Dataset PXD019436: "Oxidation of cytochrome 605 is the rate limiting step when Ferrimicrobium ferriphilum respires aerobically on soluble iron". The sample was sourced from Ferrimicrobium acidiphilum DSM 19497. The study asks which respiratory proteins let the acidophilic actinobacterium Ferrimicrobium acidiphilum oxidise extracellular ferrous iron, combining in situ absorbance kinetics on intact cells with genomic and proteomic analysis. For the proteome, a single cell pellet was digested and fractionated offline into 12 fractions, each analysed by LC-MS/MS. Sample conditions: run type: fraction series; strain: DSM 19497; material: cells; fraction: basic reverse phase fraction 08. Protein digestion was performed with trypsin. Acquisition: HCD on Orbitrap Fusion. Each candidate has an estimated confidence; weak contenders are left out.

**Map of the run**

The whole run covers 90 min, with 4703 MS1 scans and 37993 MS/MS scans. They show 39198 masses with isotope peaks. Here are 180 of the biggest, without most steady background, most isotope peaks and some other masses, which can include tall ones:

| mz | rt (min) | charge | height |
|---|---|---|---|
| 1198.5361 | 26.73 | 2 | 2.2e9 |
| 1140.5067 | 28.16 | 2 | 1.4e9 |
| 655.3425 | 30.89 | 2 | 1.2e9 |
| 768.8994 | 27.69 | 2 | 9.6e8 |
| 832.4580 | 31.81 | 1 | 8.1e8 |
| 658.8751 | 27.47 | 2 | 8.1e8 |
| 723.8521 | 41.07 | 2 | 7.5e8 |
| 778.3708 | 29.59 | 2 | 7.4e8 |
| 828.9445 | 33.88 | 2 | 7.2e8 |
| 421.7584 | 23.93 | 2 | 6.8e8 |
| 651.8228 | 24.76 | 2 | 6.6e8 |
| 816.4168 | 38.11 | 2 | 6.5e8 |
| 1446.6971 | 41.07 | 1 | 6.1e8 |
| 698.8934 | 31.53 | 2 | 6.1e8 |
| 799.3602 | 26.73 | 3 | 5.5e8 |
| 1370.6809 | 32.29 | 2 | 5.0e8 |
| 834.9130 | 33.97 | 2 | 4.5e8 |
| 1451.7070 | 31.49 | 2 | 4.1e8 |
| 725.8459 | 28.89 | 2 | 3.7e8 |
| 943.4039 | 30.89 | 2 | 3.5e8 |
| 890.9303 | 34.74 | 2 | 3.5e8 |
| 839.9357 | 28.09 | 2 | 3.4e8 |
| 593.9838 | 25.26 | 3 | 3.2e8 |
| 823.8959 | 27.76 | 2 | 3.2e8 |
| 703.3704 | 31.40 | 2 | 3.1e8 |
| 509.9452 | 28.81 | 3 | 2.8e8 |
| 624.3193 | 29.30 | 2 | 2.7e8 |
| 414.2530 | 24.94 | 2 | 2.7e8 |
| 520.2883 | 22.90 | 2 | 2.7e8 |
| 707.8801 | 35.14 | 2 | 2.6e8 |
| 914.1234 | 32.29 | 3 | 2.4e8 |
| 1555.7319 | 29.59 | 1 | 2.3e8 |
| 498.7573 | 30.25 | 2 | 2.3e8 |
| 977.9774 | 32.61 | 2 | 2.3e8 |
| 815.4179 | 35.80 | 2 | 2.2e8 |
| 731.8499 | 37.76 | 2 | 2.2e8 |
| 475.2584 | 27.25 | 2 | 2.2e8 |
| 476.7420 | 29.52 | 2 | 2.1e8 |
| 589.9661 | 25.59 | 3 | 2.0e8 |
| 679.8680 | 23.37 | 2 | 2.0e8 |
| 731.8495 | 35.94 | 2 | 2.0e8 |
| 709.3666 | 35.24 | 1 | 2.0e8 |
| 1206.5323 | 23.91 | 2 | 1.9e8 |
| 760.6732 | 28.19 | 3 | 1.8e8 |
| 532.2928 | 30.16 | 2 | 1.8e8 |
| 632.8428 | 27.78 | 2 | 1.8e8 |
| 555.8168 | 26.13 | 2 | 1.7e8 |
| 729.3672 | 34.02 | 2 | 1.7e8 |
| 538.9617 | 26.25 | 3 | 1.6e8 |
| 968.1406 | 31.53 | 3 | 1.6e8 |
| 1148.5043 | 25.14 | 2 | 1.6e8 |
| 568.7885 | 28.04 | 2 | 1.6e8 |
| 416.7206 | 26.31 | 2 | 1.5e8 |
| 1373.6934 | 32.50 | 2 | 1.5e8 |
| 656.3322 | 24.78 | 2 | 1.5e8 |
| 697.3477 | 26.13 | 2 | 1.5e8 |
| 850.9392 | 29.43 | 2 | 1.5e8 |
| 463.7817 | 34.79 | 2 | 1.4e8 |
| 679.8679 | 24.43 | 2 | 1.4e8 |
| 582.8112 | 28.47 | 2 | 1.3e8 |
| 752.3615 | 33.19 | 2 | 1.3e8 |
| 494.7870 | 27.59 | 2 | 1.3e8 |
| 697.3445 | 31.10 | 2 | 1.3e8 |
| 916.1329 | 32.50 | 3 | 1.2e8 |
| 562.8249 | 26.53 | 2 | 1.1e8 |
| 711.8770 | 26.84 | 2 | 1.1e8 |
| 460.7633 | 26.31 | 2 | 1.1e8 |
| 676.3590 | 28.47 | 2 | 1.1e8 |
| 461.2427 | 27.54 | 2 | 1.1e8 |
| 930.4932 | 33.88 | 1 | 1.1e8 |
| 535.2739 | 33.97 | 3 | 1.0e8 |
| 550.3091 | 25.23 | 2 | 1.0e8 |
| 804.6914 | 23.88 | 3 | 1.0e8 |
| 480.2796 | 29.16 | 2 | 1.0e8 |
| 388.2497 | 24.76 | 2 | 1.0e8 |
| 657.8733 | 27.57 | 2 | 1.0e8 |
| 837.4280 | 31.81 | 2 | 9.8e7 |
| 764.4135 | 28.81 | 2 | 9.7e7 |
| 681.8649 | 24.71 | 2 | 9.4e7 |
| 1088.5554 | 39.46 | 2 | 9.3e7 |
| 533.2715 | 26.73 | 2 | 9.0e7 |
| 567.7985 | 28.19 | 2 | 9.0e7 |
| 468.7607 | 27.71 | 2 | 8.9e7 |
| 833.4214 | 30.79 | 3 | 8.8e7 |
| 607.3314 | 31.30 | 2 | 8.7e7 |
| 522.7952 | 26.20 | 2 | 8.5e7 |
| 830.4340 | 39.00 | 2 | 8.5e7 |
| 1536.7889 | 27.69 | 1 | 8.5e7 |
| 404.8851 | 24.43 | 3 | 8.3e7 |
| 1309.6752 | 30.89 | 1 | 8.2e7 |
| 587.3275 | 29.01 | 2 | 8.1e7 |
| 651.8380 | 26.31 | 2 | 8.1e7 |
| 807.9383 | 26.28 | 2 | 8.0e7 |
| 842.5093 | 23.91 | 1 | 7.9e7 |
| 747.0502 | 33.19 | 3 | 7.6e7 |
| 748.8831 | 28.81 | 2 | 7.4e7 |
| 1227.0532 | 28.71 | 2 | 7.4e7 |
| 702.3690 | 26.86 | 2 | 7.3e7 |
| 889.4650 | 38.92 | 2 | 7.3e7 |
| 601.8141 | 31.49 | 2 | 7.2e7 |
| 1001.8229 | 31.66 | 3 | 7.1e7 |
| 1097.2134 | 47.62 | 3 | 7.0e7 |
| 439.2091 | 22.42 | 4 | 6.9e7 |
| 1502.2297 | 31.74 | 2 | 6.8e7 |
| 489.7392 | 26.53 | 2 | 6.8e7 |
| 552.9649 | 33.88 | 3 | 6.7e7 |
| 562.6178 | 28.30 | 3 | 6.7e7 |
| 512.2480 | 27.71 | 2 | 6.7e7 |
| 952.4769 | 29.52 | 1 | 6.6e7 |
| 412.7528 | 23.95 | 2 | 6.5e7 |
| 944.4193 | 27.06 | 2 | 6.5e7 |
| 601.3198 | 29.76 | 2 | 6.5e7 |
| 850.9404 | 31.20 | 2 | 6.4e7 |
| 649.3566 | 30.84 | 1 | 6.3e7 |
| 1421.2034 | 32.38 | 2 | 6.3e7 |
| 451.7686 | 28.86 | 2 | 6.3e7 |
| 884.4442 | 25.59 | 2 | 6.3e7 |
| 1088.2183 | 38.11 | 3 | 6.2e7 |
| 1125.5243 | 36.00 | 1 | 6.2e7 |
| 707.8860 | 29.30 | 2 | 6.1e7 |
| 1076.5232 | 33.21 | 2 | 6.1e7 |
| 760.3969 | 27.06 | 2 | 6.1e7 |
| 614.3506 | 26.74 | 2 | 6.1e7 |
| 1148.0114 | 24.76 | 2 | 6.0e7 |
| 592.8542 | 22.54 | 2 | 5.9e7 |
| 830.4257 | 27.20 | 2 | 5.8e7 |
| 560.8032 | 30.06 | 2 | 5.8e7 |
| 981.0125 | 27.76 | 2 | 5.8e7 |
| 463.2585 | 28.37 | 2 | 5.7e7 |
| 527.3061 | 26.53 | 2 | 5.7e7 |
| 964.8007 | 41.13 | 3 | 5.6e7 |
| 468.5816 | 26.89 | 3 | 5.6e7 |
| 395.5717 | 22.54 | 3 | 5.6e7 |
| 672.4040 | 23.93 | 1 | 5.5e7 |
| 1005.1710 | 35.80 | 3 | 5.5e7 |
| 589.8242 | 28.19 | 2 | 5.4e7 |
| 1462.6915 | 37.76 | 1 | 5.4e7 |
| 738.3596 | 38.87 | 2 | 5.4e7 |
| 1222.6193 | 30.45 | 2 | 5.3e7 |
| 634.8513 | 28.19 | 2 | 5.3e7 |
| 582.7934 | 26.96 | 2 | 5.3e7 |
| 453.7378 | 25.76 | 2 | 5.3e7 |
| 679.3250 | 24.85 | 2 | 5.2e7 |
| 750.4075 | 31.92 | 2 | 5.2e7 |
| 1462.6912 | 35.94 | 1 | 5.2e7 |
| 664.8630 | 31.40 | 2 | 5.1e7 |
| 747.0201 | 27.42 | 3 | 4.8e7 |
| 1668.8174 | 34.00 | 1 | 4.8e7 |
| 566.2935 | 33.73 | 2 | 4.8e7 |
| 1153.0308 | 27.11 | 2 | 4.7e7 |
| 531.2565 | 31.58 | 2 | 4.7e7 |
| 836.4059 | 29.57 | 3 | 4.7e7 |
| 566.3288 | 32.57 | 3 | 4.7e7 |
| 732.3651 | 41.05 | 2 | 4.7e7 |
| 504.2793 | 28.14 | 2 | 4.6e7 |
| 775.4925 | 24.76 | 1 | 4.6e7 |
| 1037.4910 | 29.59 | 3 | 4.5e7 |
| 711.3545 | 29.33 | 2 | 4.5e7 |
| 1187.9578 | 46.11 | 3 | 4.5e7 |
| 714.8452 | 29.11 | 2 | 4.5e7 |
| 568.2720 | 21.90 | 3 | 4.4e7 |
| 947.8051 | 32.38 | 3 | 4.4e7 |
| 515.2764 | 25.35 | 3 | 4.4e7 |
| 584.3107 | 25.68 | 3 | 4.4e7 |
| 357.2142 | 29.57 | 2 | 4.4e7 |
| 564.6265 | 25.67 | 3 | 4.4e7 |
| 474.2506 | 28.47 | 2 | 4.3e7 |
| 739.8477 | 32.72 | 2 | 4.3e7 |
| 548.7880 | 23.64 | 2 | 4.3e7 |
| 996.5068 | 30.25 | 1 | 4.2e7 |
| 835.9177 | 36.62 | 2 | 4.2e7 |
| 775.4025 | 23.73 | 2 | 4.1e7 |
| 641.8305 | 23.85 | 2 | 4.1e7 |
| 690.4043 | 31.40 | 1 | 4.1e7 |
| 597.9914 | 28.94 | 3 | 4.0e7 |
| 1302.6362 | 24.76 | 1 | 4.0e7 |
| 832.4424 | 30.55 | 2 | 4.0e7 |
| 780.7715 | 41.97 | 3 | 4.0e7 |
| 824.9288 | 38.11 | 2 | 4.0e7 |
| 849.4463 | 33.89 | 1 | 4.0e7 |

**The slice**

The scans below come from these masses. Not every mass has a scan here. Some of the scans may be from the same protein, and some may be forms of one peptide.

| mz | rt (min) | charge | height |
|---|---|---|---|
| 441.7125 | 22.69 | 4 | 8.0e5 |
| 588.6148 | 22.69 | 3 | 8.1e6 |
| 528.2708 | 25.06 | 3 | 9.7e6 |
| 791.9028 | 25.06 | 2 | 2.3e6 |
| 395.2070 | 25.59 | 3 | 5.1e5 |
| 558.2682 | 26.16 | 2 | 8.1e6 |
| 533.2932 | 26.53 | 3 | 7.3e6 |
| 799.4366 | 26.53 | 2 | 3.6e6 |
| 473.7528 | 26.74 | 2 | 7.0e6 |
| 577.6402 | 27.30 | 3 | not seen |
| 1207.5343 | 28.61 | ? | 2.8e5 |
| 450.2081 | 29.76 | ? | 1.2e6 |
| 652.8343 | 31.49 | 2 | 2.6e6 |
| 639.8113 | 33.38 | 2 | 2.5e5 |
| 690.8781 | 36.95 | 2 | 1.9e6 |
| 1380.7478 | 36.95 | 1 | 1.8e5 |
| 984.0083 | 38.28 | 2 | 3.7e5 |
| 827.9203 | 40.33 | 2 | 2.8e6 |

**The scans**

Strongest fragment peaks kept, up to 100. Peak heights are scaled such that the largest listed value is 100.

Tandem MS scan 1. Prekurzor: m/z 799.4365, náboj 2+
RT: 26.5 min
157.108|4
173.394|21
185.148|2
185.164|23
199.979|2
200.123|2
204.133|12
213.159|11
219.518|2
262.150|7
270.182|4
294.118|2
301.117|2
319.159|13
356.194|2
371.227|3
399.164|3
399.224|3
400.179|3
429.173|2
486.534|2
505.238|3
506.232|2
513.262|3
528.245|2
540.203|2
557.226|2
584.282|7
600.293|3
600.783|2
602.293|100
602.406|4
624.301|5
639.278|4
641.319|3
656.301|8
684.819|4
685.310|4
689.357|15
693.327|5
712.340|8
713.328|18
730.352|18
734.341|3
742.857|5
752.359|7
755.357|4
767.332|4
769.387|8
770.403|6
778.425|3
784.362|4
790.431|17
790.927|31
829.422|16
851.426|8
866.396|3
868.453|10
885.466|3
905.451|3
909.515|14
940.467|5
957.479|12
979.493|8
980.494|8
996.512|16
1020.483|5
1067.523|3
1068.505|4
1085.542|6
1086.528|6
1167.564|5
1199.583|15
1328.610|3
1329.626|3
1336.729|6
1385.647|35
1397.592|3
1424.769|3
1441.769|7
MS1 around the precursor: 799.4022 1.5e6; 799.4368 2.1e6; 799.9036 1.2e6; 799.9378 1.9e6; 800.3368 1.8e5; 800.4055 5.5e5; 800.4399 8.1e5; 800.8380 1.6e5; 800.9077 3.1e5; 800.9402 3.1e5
Suggested sequence: RPAVVISADALNESR
Conf.: 90%
Source protein: mRNA interferase (mazF9, A0A0D8FWG6)
Fragment annotation: {"790.927": "p-17^2+", "790.431": "p-18^2+", "689.357": "y6", "909.515": "b9", "1441.769": "y14", "262.150": "y2", "1336.729": "b13", "157.108": "y1-18", "505.238": "y4"}

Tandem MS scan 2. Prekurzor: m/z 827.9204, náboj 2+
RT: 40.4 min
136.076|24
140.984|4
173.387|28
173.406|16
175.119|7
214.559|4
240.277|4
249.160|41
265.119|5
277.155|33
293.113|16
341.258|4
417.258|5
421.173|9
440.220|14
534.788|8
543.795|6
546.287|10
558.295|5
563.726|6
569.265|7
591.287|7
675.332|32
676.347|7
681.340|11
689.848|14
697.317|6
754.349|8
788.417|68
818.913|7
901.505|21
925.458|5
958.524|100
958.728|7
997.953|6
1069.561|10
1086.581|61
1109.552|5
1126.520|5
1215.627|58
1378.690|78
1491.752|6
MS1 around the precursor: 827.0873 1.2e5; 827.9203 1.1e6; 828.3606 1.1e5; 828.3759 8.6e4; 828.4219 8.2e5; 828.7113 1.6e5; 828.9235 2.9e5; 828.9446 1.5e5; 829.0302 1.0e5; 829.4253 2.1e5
Suggested sequence: YLYEQGILEELER
Conf.: 99%
Source protein: tRNA threonylcarbamoyladenosine biosynthesis protein TsaE (tsaE, A0A0D8FX79)
Fragment annotation: {"958.524": "y8", "1378.690": "y11", "788.417": "y6", "1086.581": "y9", "1215.627": "y10", "249.160": "a2", "277.155": "b2", "675.332": "y5", "136.076": "Y immonium", "901.505": "y7", "293.113": "int YE", "689.848": "y11^2+", "440.220": "b3", "681.340": "y11-17^2+", "1069.561": "y9-17", "546.287": "y4", "421.173": "int YEQ", "754.349": "b6", "534.788": "y9-18^2+", "569.265": "b4", "818.913": "p-18^2+", "175.119": "y1", "697.317": "b5", "543.795": "y9^2+", "1109.552": "b9", "265.119": "int YE-28"}

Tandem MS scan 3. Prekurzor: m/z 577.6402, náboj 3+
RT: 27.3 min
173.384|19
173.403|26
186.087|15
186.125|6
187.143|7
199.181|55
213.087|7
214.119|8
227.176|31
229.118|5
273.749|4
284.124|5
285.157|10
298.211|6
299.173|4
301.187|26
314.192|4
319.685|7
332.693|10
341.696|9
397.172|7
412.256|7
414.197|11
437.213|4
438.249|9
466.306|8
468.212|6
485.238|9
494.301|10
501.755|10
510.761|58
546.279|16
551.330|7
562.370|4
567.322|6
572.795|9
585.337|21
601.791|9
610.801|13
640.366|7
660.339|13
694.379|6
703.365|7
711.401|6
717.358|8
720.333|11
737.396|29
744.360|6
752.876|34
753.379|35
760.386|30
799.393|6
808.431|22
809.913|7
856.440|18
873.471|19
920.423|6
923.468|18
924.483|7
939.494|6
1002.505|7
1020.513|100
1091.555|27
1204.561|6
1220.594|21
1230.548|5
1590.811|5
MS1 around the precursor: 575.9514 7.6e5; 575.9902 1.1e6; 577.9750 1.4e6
Suggested sequence: LLANVEAPDAGEIHPGK
Conf.: 99%
Source protein: Putative ABC transporter ATP-binding protein YheS (yheS, A0A0D8FYT7)
Fragment annotation: {"1020.513": "y10", "510.761": "y10^2+", "199.181": "a2", "753.379": "y15^2+ iso1", "752.876": "y15^2+", "227.176": "b2", "737.396": "y7", "1091.555": "y11", "301.187": "y3", "808.431": "y8", "1220.594": "y12", "546.279": "y11^2+", "186.087": "int AN", "660.339": "y13^2+", "610.801": "y12^2+", "414.197": "int ANVE", "501.755": "y10-18^2+", "494.301": "b5-17", "285.157": "int ANV", "438.249": "y4", "601.791": "y12-18^2+", "214.119": "int NV", "717.358": "y14^2+", "412.256": "b4", "551.330": "y5", "640.366": "b6", "1002.505": "y10-18", "213.087": "int PD", "186.125": "y2-18", "298.211": "b3", "744.360": "y15-17^2+", "694.379": "b7-17", "711.401": "b7", "229.118": "int VE", "284.124": "int APD", "299.173": "int LAN", "437.213": "int GEIH"}

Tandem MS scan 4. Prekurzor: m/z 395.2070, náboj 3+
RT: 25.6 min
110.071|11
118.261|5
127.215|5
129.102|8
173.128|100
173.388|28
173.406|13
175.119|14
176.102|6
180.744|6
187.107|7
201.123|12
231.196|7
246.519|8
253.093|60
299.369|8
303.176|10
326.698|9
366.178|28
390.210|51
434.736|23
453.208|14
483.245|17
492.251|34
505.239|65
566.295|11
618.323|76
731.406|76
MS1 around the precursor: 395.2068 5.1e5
Suggested sequence: SLDHLLDSQR
Conf.: 99%
Source protein: Ribbon-helix-helix protein, copG family (FEAC_03940, A0A0D8FWV9)
Fragment annotation: {"173.128": "a2", "618.323": "y5", "731.406": "y6", "505.239": "y4", "253.093": "int DH", "390.210": "y3", "492.251": "y8^2+", "366.178": "int LDH", "434.736": "y7^2+", "483.245": "y8-18^2+", "453.208": "b4", "175.119": "y1", "201.123": "b2", "566.295": "b5", "110.071": "H immonium", "303.176": "y2"}

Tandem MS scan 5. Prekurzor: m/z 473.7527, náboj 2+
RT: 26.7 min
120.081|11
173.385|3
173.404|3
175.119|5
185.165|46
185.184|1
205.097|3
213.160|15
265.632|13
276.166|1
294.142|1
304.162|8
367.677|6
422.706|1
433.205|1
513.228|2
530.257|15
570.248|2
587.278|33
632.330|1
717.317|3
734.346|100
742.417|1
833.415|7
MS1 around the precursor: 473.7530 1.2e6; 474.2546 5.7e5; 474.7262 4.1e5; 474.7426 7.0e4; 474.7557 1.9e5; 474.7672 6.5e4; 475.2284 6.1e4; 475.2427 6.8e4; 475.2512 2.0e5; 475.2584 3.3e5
Suggested sequence: LVFGPQ(+0.98)ER
Conf.: 99%
Source protein: Rod shape-determining protein MreD (FEAC_00590, A0A0D8FYG7)
Fragment annotation: {"734.346": "y6", "185.165": "a2", "587.278": "y5", "530.257": "y4", "213.160": "b2", "265.632": "y4^2+", "120.081": "F immonium", "304.162": "y2", "833.415": "y7", "367.677": "y6^2+", "175.119": "y1", "205.097": "int FG", "717.317": "y6-17", "570.248": "y5-17", "513.228": "y4-17", "294.142": "y5^2+", "433.205": "y3"}

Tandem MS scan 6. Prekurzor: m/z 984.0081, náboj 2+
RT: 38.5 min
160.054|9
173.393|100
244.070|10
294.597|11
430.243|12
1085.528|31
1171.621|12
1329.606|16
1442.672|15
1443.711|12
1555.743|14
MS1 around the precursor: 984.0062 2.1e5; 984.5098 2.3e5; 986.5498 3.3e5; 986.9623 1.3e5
Suggested sequence: ANLLLLDEPTNN(+0.98)LDPASR
Conf.: 45%
Could also be: ANLLLLDEPTN(+0.98)NLDPASR, 40%; other, 15%
Same sequence; the site is what is uncertain.
Source protein: Putative ABC transporter ATP-binding protein YheS (yheS, A0A0D8FYT7)
Fragment annotation (first sequence): {"1085.528": "y10", "1329.606": "y12", "1442.672": "y13", "1555.743": "y14", "430.243": "y4"}

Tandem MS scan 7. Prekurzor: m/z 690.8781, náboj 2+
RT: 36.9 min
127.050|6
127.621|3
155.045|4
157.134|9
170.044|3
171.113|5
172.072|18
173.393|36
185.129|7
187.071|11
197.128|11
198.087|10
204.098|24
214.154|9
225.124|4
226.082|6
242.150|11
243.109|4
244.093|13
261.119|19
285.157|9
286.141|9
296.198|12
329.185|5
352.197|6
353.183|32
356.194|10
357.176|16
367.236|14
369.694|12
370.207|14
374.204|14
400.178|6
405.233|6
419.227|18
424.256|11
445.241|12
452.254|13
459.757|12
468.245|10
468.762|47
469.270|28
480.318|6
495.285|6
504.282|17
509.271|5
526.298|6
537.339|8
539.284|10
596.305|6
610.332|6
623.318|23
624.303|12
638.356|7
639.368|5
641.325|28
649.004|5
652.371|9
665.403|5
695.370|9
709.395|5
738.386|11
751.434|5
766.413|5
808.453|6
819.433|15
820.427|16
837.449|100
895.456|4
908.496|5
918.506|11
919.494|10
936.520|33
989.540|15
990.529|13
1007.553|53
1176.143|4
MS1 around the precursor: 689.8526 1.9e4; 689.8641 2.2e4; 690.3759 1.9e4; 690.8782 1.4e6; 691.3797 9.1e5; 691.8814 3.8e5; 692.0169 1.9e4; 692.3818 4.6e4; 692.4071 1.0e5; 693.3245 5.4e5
Suggested sequence: QLQVGDPVVAIGNA
Conf.: 99%
Source protein: Putative serine protease HtrA (htrA, A0A0D8FYJ5)
Fragment annotation: {"837.449": "b8", "1007.553": "b10", "936.520": "b9", "353.183": "b3-17", "641.325": "b6", "204.098": "y2", "623.318": "b6-18", "261.119": "y3", "172.072": "int GN", "357.176": "y4-17", "820.427": "b8-17", "989.540": "b10-18", "819.433": "b8-18", "370.207": "b3", "367.236": "int PVVA", "374.204": "y4", "244.093": "y3-17", "452.254": "b4-17", "990.529": "b10-17", "445.241": "y5", "624.303": "b6-17", "296.198": "int PVV", "918.506": "b9-18", "242.150": "b2", "187.071": "y2-17", "738.386": "b7", "197.128": "int PV", "919.494": "b9-17", "356.194": "y4-18", "285.157": "int QVG", "214.154": "a2", "157.134": "int AI-28", "537.339": "int PVVAIG", "185.129": "int AI", "352.197": "b3-18", "526.298": "b5", "480.318": "int PVVAI", "509.271": "b5-17", "171.113": "int VA", "895.456": "y10-17", "243.109": "y3-18", "225.124": "b2-17"}

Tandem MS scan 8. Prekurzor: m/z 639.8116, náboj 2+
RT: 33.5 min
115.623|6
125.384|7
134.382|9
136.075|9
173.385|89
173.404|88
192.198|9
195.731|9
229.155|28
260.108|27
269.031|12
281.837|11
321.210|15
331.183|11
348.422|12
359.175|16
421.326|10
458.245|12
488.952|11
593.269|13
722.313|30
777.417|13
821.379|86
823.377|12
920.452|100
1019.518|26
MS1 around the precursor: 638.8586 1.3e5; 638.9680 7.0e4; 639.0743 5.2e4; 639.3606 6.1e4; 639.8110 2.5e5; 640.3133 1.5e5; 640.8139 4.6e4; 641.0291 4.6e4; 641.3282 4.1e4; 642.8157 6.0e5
Suggested sequence: GAMVVVEW(+31.99)AER
Conf.: 85%
Could also be: other, 15%
Source protein: tRNA threonylcarbamoyladenosine biosynthesis protein TsaE (tsaE, A0A0D8FX79)
Fragment annotation: {"920.452": "y7", "821.379": "y6", "722.313": "y5", "260.108": "b3", "1019.518": "y8", "359.175": "b4", "593.269": "y4", "458.245": "b5", "331.183": "a4"}

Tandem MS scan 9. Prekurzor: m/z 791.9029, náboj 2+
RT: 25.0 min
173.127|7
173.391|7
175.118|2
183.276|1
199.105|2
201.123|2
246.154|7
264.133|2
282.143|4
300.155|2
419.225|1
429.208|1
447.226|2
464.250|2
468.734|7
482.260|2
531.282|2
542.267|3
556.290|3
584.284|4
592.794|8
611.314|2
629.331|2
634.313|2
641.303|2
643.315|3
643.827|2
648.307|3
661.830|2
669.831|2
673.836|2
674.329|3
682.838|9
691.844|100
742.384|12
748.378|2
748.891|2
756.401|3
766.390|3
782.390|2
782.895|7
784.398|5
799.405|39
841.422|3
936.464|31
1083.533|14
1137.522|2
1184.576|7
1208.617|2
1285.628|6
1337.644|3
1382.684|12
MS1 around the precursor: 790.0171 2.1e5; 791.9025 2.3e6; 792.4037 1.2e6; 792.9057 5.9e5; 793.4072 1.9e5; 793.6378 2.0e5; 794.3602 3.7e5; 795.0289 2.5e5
Suggested sequence: SLPTTFHGPNGVEAR
Conf.: 99%
Source protein: N,N-dimethylformamidase beta subunit-like C-terminal domain-containing protein (FEAC_25180, A0A0D8FRJ6)
Fragment annotation: {"691.844": "y13^2+", "799.405": "y8", "936.464": "y9", "1083.533": "y10", "1382.684": "y13", "742.384": "y7", "682.838": "y13-18^2+", "592.794": "y11^2+", "173.127": "a2", "468.734": "y9^2+", "1184.576": "y11", "782.895": "p-18^2+", "246.154": "y2", "1285.628": "y12", "784.398": "b7", "584.284": "y11-17^2+", "282.143": "int PTT-18", "756.401": "a7", "841.422": "b8", "643.315": "y12^2+", "1337.644": "b13", "766.390": "b7-18", "542.267": "y10^2+", "748.378": "y14^2+", "1208.617": "b12", "300.155": "int PTT", "634.313": "y12-18^2+", "641.303": "int PTTFHG", "531.282": "y5", "629.331": "b6-18", "782.390": "y8-17", "175.118": "y1", "482.260": "b5-18", "447.226": "int PTTF", "201.123": "b2"}

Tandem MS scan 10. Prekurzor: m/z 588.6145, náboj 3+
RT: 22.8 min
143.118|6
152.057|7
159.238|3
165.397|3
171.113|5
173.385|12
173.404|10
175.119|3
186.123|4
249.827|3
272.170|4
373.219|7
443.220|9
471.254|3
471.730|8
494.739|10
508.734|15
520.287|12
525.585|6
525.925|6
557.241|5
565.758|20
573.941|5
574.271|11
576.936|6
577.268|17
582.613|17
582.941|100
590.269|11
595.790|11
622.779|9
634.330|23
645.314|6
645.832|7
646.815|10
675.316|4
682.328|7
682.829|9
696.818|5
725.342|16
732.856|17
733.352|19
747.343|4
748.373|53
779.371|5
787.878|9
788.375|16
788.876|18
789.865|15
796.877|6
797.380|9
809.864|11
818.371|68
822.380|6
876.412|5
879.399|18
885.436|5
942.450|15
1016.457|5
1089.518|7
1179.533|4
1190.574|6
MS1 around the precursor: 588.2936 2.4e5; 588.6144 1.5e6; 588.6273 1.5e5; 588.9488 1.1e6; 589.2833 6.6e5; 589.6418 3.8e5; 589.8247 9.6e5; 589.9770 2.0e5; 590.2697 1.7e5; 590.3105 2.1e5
Suggested sequence: KGEC(+57.02)VTFGHNNFTPR
Conf.: 99%
Source protein: Uncharacterized protein (FEAC_03950, A0A0D8FYP9)
Fragment annotation: {"582.941": "p-17^3+", "818.371": "y14^2+", "748.373": "y6", "634.330": "y5", "565.758": "b10^2+", "879.399": "b8", "582.613": "p-18^3+", "725.342": "y12^2+", "942.450": "y8", "508.734": "b9^2+", "789.865": "y13^2+", "520.287": "y4", "809.864": "y14-17^2+", "574.271": "b5", "595.790": "y10^2+", "443.220": "y7^2+", "622.779": "b11^2+", "471.730": "y8^2+", "1089.518": "y9", "373.219": "y3", "822.380": "b7", "1190.574": "y10", "645.314": "y11^2+", "1016.457": "b9", "885.436": "y7", "557.241": "b5-17", "272.170": "y2", "186.123": "b2", "675.316": "b6", "175.119": "y1"}

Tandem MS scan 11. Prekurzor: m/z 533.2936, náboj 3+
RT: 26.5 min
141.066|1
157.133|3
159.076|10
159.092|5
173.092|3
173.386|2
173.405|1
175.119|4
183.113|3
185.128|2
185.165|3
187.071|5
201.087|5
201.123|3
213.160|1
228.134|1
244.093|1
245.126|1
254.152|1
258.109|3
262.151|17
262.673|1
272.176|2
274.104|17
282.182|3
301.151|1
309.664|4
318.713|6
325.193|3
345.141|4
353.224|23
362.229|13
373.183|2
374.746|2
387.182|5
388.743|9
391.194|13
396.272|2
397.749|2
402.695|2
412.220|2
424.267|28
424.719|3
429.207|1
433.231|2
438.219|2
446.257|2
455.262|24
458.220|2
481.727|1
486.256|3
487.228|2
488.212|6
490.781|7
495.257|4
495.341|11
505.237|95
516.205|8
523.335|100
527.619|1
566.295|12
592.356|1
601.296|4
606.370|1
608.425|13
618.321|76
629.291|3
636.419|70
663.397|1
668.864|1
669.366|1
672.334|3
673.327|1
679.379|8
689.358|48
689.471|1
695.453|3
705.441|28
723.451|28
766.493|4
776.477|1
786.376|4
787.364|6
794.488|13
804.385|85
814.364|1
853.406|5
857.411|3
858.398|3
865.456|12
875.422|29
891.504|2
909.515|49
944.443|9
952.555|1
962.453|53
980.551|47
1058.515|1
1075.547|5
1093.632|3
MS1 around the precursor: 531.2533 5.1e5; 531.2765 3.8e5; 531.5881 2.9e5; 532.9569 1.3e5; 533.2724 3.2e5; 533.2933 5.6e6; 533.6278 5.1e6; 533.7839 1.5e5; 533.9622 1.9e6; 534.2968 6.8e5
Same neutral mass as scan 1, at another charge and at about the same time. Shared peaks include scan 1's b9, y2, y4 and y6.
Suggested sequence: RPAVVISADALNESR
Conf.: 99%
Source protein: mRNA interferase (mazF9, A0A0D8FWG6)
Fragment annotation: {"523.335": "b5", "505.237": "y4", "804.385": "y7", "618.321": "y5", "636.419": "b6", "962.453": "y9", "909.515": "b9", "689.358": "y6", "980.551": "b10", "875.422": "y8", "723.451": "b7", "705.441": "b7-18", "424.267": "b4", "455.262": "b9^2+", "353.224": "b7-18^2+", "262.151": "y2", "274.104": "int SAD", "608.425": "a6", "794.488": "b8", "362.229": "b7^2+", "391.194": "y3", "495.341": "a5", "159.076": "int SA", "944.443": "y9-18", "388.743": "b8-18^2+", "490.781": "b10^2+", "787.364": "y7-17", "318.713": "b6^2+", "488.212": "y4-17", "187.071": "int AD", "1075.547": "y10", "175.119": "y1", "601.296": "y5-17", "345.141": "int SADA", "309.664": "y5^2+", "766.493": "a8", "786.376": "y7-18", "672.334": "y6-17", "1093.632": "b11", "183.113": "int IS-18", "201.123": "int IS", "695.453": "a7", "157.133": "int AL-28", "857.411": "y8-18", "858.398": "y8-17", "185.165": "int VI-28", "258.109": "int ADA", "396.272": "a4", "446.257": "b9-18^2+", "373.183": "y3-18", "487.228": "y4-18", "397.749": "b8^2+", "891.504": "b9-18", "438.219": "y8^2+", "402.695": "y7^2+", "185.128": "int AL", "527.619": "p-17^3+", "669.366": "b13^2+ iso1", "213.160": "int VI", "228.134": "int LN", "244.093": "int NE", "301.151": "y5-17^2+", "245.126": "y2-17", "141.066": "int SA-18", "952.555": "a10", "776.477": "b8-18", "481.727": "y9^2+", "1058.515": "y10-17", "429.207": "y8-18^2+", "668.864": "b13^2+"}

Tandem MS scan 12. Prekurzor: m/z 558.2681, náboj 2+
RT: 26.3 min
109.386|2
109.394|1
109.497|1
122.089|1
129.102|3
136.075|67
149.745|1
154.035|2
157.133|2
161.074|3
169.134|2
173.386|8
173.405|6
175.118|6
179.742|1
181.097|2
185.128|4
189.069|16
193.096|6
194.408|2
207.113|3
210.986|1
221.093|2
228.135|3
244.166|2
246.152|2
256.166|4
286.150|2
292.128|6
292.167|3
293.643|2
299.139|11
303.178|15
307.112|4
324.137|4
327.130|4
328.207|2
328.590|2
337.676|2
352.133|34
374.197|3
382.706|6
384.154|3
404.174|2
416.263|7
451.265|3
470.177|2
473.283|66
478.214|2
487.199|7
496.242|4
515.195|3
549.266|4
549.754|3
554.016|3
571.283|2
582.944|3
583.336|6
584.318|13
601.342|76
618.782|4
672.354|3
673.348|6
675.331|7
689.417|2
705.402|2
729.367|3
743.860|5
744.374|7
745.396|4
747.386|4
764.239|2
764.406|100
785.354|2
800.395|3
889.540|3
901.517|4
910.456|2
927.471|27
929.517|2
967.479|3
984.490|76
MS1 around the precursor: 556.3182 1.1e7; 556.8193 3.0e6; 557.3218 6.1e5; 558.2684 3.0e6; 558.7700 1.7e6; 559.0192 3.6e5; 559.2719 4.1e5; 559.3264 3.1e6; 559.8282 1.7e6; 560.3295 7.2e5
Suggested sequence: MGYYQGLGAR
Conf.: 99%
Source protein: N,N-dimethylformamidase beta subunit-like C-terminal domain-containing protein (FEAC_25180, A0A0D8FRJ6)
Fragment annotation: {"764.406": "y7", "601.342": "y6", "984.490": "y9", "136.075": "Y immonium", "473.283": "y5", "352.133": "b3", "927.471": "y8", "189.069": "b2", "303.178": "y3", "584.318": "y6-17", "487.199": "a4", "416.263": "y4", "175.118": "y1", "382.706": "y7^2+", "193.096": "int GY-28", "292.128": "int YQ", "324.137": "a3", "747.386": "y7-17", "549.266": "p-18^2+", "161.074": "a2", "549.754": "p-17^2+", "515.195": "b4", "228.135": "int GLG", "384.154": "int GYY", "374.197": "y7-17^2+", "286.150": "y3-17", "221.093": "int GY"}

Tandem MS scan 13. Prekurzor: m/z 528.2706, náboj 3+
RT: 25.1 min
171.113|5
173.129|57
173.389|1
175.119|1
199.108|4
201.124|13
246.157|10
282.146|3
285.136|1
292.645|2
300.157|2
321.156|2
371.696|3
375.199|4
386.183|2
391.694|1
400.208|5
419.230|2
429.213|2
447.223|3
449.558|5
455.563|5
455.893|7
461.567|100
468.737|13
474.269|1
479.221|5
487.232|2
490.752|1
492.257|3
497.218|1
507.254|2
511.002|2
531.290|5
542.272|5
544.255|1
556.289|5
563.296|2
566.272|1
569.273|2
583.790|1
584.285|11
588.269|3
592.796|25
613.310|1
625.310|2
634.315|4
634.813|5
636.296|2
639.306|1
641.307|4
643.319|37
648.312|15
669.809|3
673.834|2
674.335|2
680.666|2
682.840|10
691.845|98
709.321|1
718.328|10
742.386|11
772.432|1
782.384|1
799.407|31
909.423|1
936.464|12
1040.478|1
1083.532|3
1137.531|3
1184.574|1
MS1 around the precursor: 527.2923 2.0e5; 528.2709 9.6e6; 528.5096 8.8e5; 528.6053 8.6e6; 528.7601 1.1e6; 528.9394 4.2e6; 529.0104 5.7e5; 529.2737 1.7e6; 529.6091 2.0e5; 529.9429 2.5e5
Same neutral mass as scan 9, in a different charge state and at about the same time. Recurring here: scan 9's y9, y9^2+, y10, y10^2+, y11, y11^2+, y12^2+ and y13^2+.
Suggested sequence: SLPTTFHGPNGVEAR
Conf.: 99%
Source protein: N,N-dimethylformamidase beta subunit-like C-terminal domain-containing protein (FEAC_25180, A0A0D8FRJ6)
Fragment annotation: {"461.567": "y13^3+", "691.845": "y13^2+", "173.129": "a2", "643.319": "y12^2+", "799.407": "y8", "592.796": "y11^2+", "468.737": "y9^2+", "201.124": "b2", "936.464": "y9", "742.386": "y7", "584.285": "y11-17^2+", "682.840": "y13-18^2+", "246.157": "y2", "531.290": "y5", "634.813": "y12-18^2+ iso1", "400.208": "y8^2+", "542.272": "y10^2+", "171.113": "int PT-28", "641.307": "int PTTFHG", "375.199": "y3", "634.315": "y12-18^2+", "199.108": "int PT", "371.696": "y7^2+", "1083.532": "y10", "282.146": "int PTT-18", "447.223": "int PTTF", "386.183": "int TFH", "429.213": "y12^3+", "300.157": "int PTT", "487.232": "int TTFH", "474.269": "y4", "1184.574": "y11", "391.694": "y8-17^2+", "583.790": "y11-18^2+", "285.136": "int FH", "175.119": "y1", "782.384": "y8-17"}

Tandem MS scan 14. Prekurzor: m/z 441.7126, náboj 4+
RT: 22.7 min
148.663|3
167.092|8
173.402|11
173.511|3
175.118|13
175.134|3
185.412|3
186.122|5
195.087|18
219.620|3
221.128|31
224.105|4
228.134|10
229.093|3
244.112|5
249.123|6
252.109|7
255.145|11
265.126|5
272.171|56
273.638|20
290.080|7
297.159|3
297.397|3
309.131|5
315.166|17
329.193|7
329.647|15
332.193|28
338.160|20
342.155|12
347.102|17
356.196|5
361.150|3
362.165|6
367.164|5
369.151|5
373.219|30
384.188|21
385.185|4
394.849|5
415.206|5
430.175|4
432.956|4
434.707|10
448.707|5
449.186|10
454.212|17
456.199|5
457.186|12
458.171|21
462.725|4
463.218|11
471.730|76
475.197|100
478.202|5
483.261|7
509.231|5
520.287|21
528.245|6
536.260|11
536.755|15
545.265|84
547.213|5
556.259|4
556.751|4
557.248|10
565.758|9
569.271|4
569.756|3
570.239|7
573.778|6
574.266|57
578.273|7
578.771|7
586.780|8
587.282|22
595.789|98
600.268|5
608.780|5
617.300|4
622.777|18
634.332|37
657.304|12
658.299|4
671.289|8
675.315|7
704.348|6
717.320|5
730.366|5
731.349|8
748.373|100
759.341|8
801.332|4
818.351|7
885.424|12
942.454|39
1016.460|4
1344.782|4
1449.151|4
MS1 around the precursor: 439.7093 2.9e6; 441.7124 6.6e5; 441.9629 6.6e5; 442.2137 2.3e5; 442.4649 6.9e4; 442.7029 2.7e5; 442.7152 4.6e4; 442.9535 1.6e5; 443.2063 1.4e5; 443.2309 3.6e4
Same neutral mass as scan 10, in a different charge state and at about the same time. The peaks in common include scan 10's y3, y4, y5, y6, y7, y8, y8^2+ and y10^2+.
Suggested sequence: KGEC(+57.02)VTFGHNNFTPR
Conf.: 99%
Source protein: Uncharacterized protein (FEAC_03950, A0A0D8FYP9)
Fragment annotation: {"475.197": "b4", "748.373": "y6", "595.789": "y10^2+", "545.265": "y9^2+", "471.730": "y8^2+", "574.266": "b5", "272.171": "y2", "942.454": "y8", "634.332": "y5", "221.128": "int TF-28", "373.219": "y3", "458.171": "b4-17", "520.287": "y4", "338.160": "b6^2+", "195.087": "int GH", "622.777": "b11^2+", "347.102": "int GEC(+57.02)", "315.166": "b3", "329.647": "b6-17^2+", "536.755": "y9-17^2+", "175.118": "y1", "457.186": "b4-18", "342.155": "int FGH", "657.304": "b6-18", "885.424": "y7", "255.145": "y2-17", "463.218": "y8-17^2+", "536.260": "y9-18^2+", "434.707": "y7-17^2+", "565.758": "b10^2+", "731.349": "y6-17", "586.780": "y10-18^2+", "167.092": "int GH-28", "290.080": "int EC(+57.02)", "675.315": "b6", "252.109": "int HN", "249.123": "int TF", "309.131": "int GHN", "356.196": "y3-17", "456.199": "int FGHN", "186.122": "b2", "730.366": "y6-18", "462.725": "y8-18^2+", "556.751": "b10-18^2+", "1016.460": "b9", "617.300": "y5-17", "556.259": "b5-18", "229.093": "int NN", "297.159": "b3-18"}

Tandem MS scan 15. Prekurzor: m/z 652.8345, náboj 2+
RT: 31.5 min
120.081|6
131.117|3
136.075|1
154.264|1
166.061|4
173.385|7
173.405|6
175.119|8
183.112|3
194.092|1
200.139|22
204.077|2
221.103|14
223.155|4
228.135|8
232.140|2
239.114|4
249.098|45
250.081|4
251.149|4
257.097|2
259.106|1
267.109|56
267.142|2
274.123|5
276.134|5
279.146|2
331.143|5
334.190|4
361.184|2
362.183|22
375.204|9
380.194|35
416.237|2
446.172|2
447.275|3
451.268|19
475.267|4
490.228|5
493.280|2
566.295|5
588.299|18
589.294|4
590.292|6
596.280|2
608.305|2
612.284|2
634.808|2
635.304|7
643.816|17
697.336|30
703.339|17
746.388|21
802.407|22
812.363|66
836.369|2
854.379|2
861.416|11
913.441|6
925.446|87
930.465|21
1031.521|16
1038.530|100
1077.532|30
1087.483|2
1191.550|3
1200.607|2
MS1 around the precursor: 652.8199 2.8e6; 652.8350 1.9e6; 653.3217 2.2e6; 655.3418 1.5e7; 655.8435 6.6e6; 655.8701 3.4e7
Suggested sequence: NLFQVNVEEGR
Conf.: 99%
Source protein: Benzoyl-CoA oxygenase component B (boxB, A0A0D8FYF5)
Fragment annotation: {"1077.532": "y9", "802.407": "y7", "200.139": "a2", "930.465": "y8", "703.339": "y6", "375.204": "b3", "175.119": "y1", "228.135": "b2", "120.081": "F immonium", "913.441": "y8-17", "490.228": "y4", "589.294": "y5", "232.140": "y2", "361.184": "y3"}
Apparently also in the isolation window: EHLIDMDYLR, charge 2, m/z 652.82; its peaks: b2 267.109, b3 380.194, y3 451.268, b4 493.280, y4 566.295, b5 608.305, y5 697.336, y6 812.363, y7 925.446, y8 1038.530

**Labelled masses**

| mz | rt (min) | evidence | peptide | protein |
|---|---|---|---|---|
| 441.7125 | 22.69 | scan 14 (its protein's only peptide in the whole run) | KGEC(+57.02)VTFGHNNFTPR | Uncharacterized protein (A0A0D8FYP9) (rests on one peptide) |
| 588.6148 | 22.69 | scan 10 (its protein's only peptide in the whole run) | KGEC(+57.02)VTFGHNNFTPR | Uncharacterized protein (A0A0D8FYP9) (rests on one peptide) |
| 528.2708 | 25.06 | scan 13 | SLPTTFHGPNGVEAR | N,N-dimethylformamidase beta subunit-like C-terminal domain-containing protein (A0A0D8FRJ6) |
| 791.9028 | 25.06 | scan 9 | SLPTTFHGPNGVEAR | N,N-dimethylformamidase beta subunit-like C-terminal domain-containing protein (A0A0D8FRJ6) |
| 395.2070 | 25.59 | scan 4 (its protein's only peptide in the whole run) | SLDHLLDSQR | Ribbon-helix-helix protein, copG family (A0A0D8FWV9) (rests on one peptide) |
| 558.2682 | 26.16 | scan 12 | MGYYQGLGAR | N,N-dimethylformamidase beta subunit-like C-terminal domain-containing protein (A0A0D8FRJ6) |
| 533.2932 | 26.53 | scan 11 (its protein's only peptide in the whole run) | RPAVVISADALNESR | mazF9 (rests on one peptide) |
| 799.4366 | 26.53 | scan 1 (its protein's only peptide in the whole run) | RPAVVISADALNESR | mazF9 (rests on one peptide) |
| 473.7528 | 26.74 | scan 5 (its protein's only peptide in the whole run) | LVFGPQ(+0.98)ER | Rod shape-determining protein MreD (A0A0D8FYG7) (rests on one peptide) |
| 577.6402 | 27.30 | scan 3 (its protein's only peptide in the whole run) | LLANVEAPDAGEIHPGK | yheS (rests on one peptide) |
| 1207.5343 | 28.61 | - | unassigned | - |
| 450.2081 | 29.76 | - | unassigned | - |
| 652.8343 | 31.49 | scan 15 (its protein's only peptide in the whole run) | NLFQVNVEEGR | boxB (rests on one peptide) |
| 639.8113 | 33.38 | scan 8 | GAMVVVEW(+31.99)AER | tsaE |
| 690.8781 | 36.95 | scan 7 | QLQVGDPVVAIGNA | htrA |
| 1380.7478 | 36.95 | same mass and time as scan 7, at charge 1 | QLQVGDPVVAIGNA | htrA |
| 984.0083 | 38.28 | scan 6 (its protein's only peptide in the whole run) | ANLLLLDEPTNN(+0.98)LDPASR (site uncertain) | yheS (rests on one peptide) |
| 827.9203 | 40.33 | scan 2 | YLYEQGILEELER | tsaE |

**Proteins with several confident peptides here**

- Scans 2 and 8: 2 peptides of tRNA threonylcarbamoyladenosine biosynthesis protein TsaE (tsaE, A0A0D8FX79). These scans cover residues 87-110 of its 149 residues.
- Scans 3 and 6: 2 peptides of Putative ABC transporter ATP-binding protein YheS (yheS, A0A0D8FYT7). These scans cover residues 371-387 and 463-480 of its 534 residues.
- Scans 9, 12 and 13: 2 peptides of N,N-dimethylformamidase beta subunit-like C-terminal domain-containing protein (FEAC_25180, A0A0D8FRJ6). These scans cover residues 58-72 and 130-139 of its 542 residues.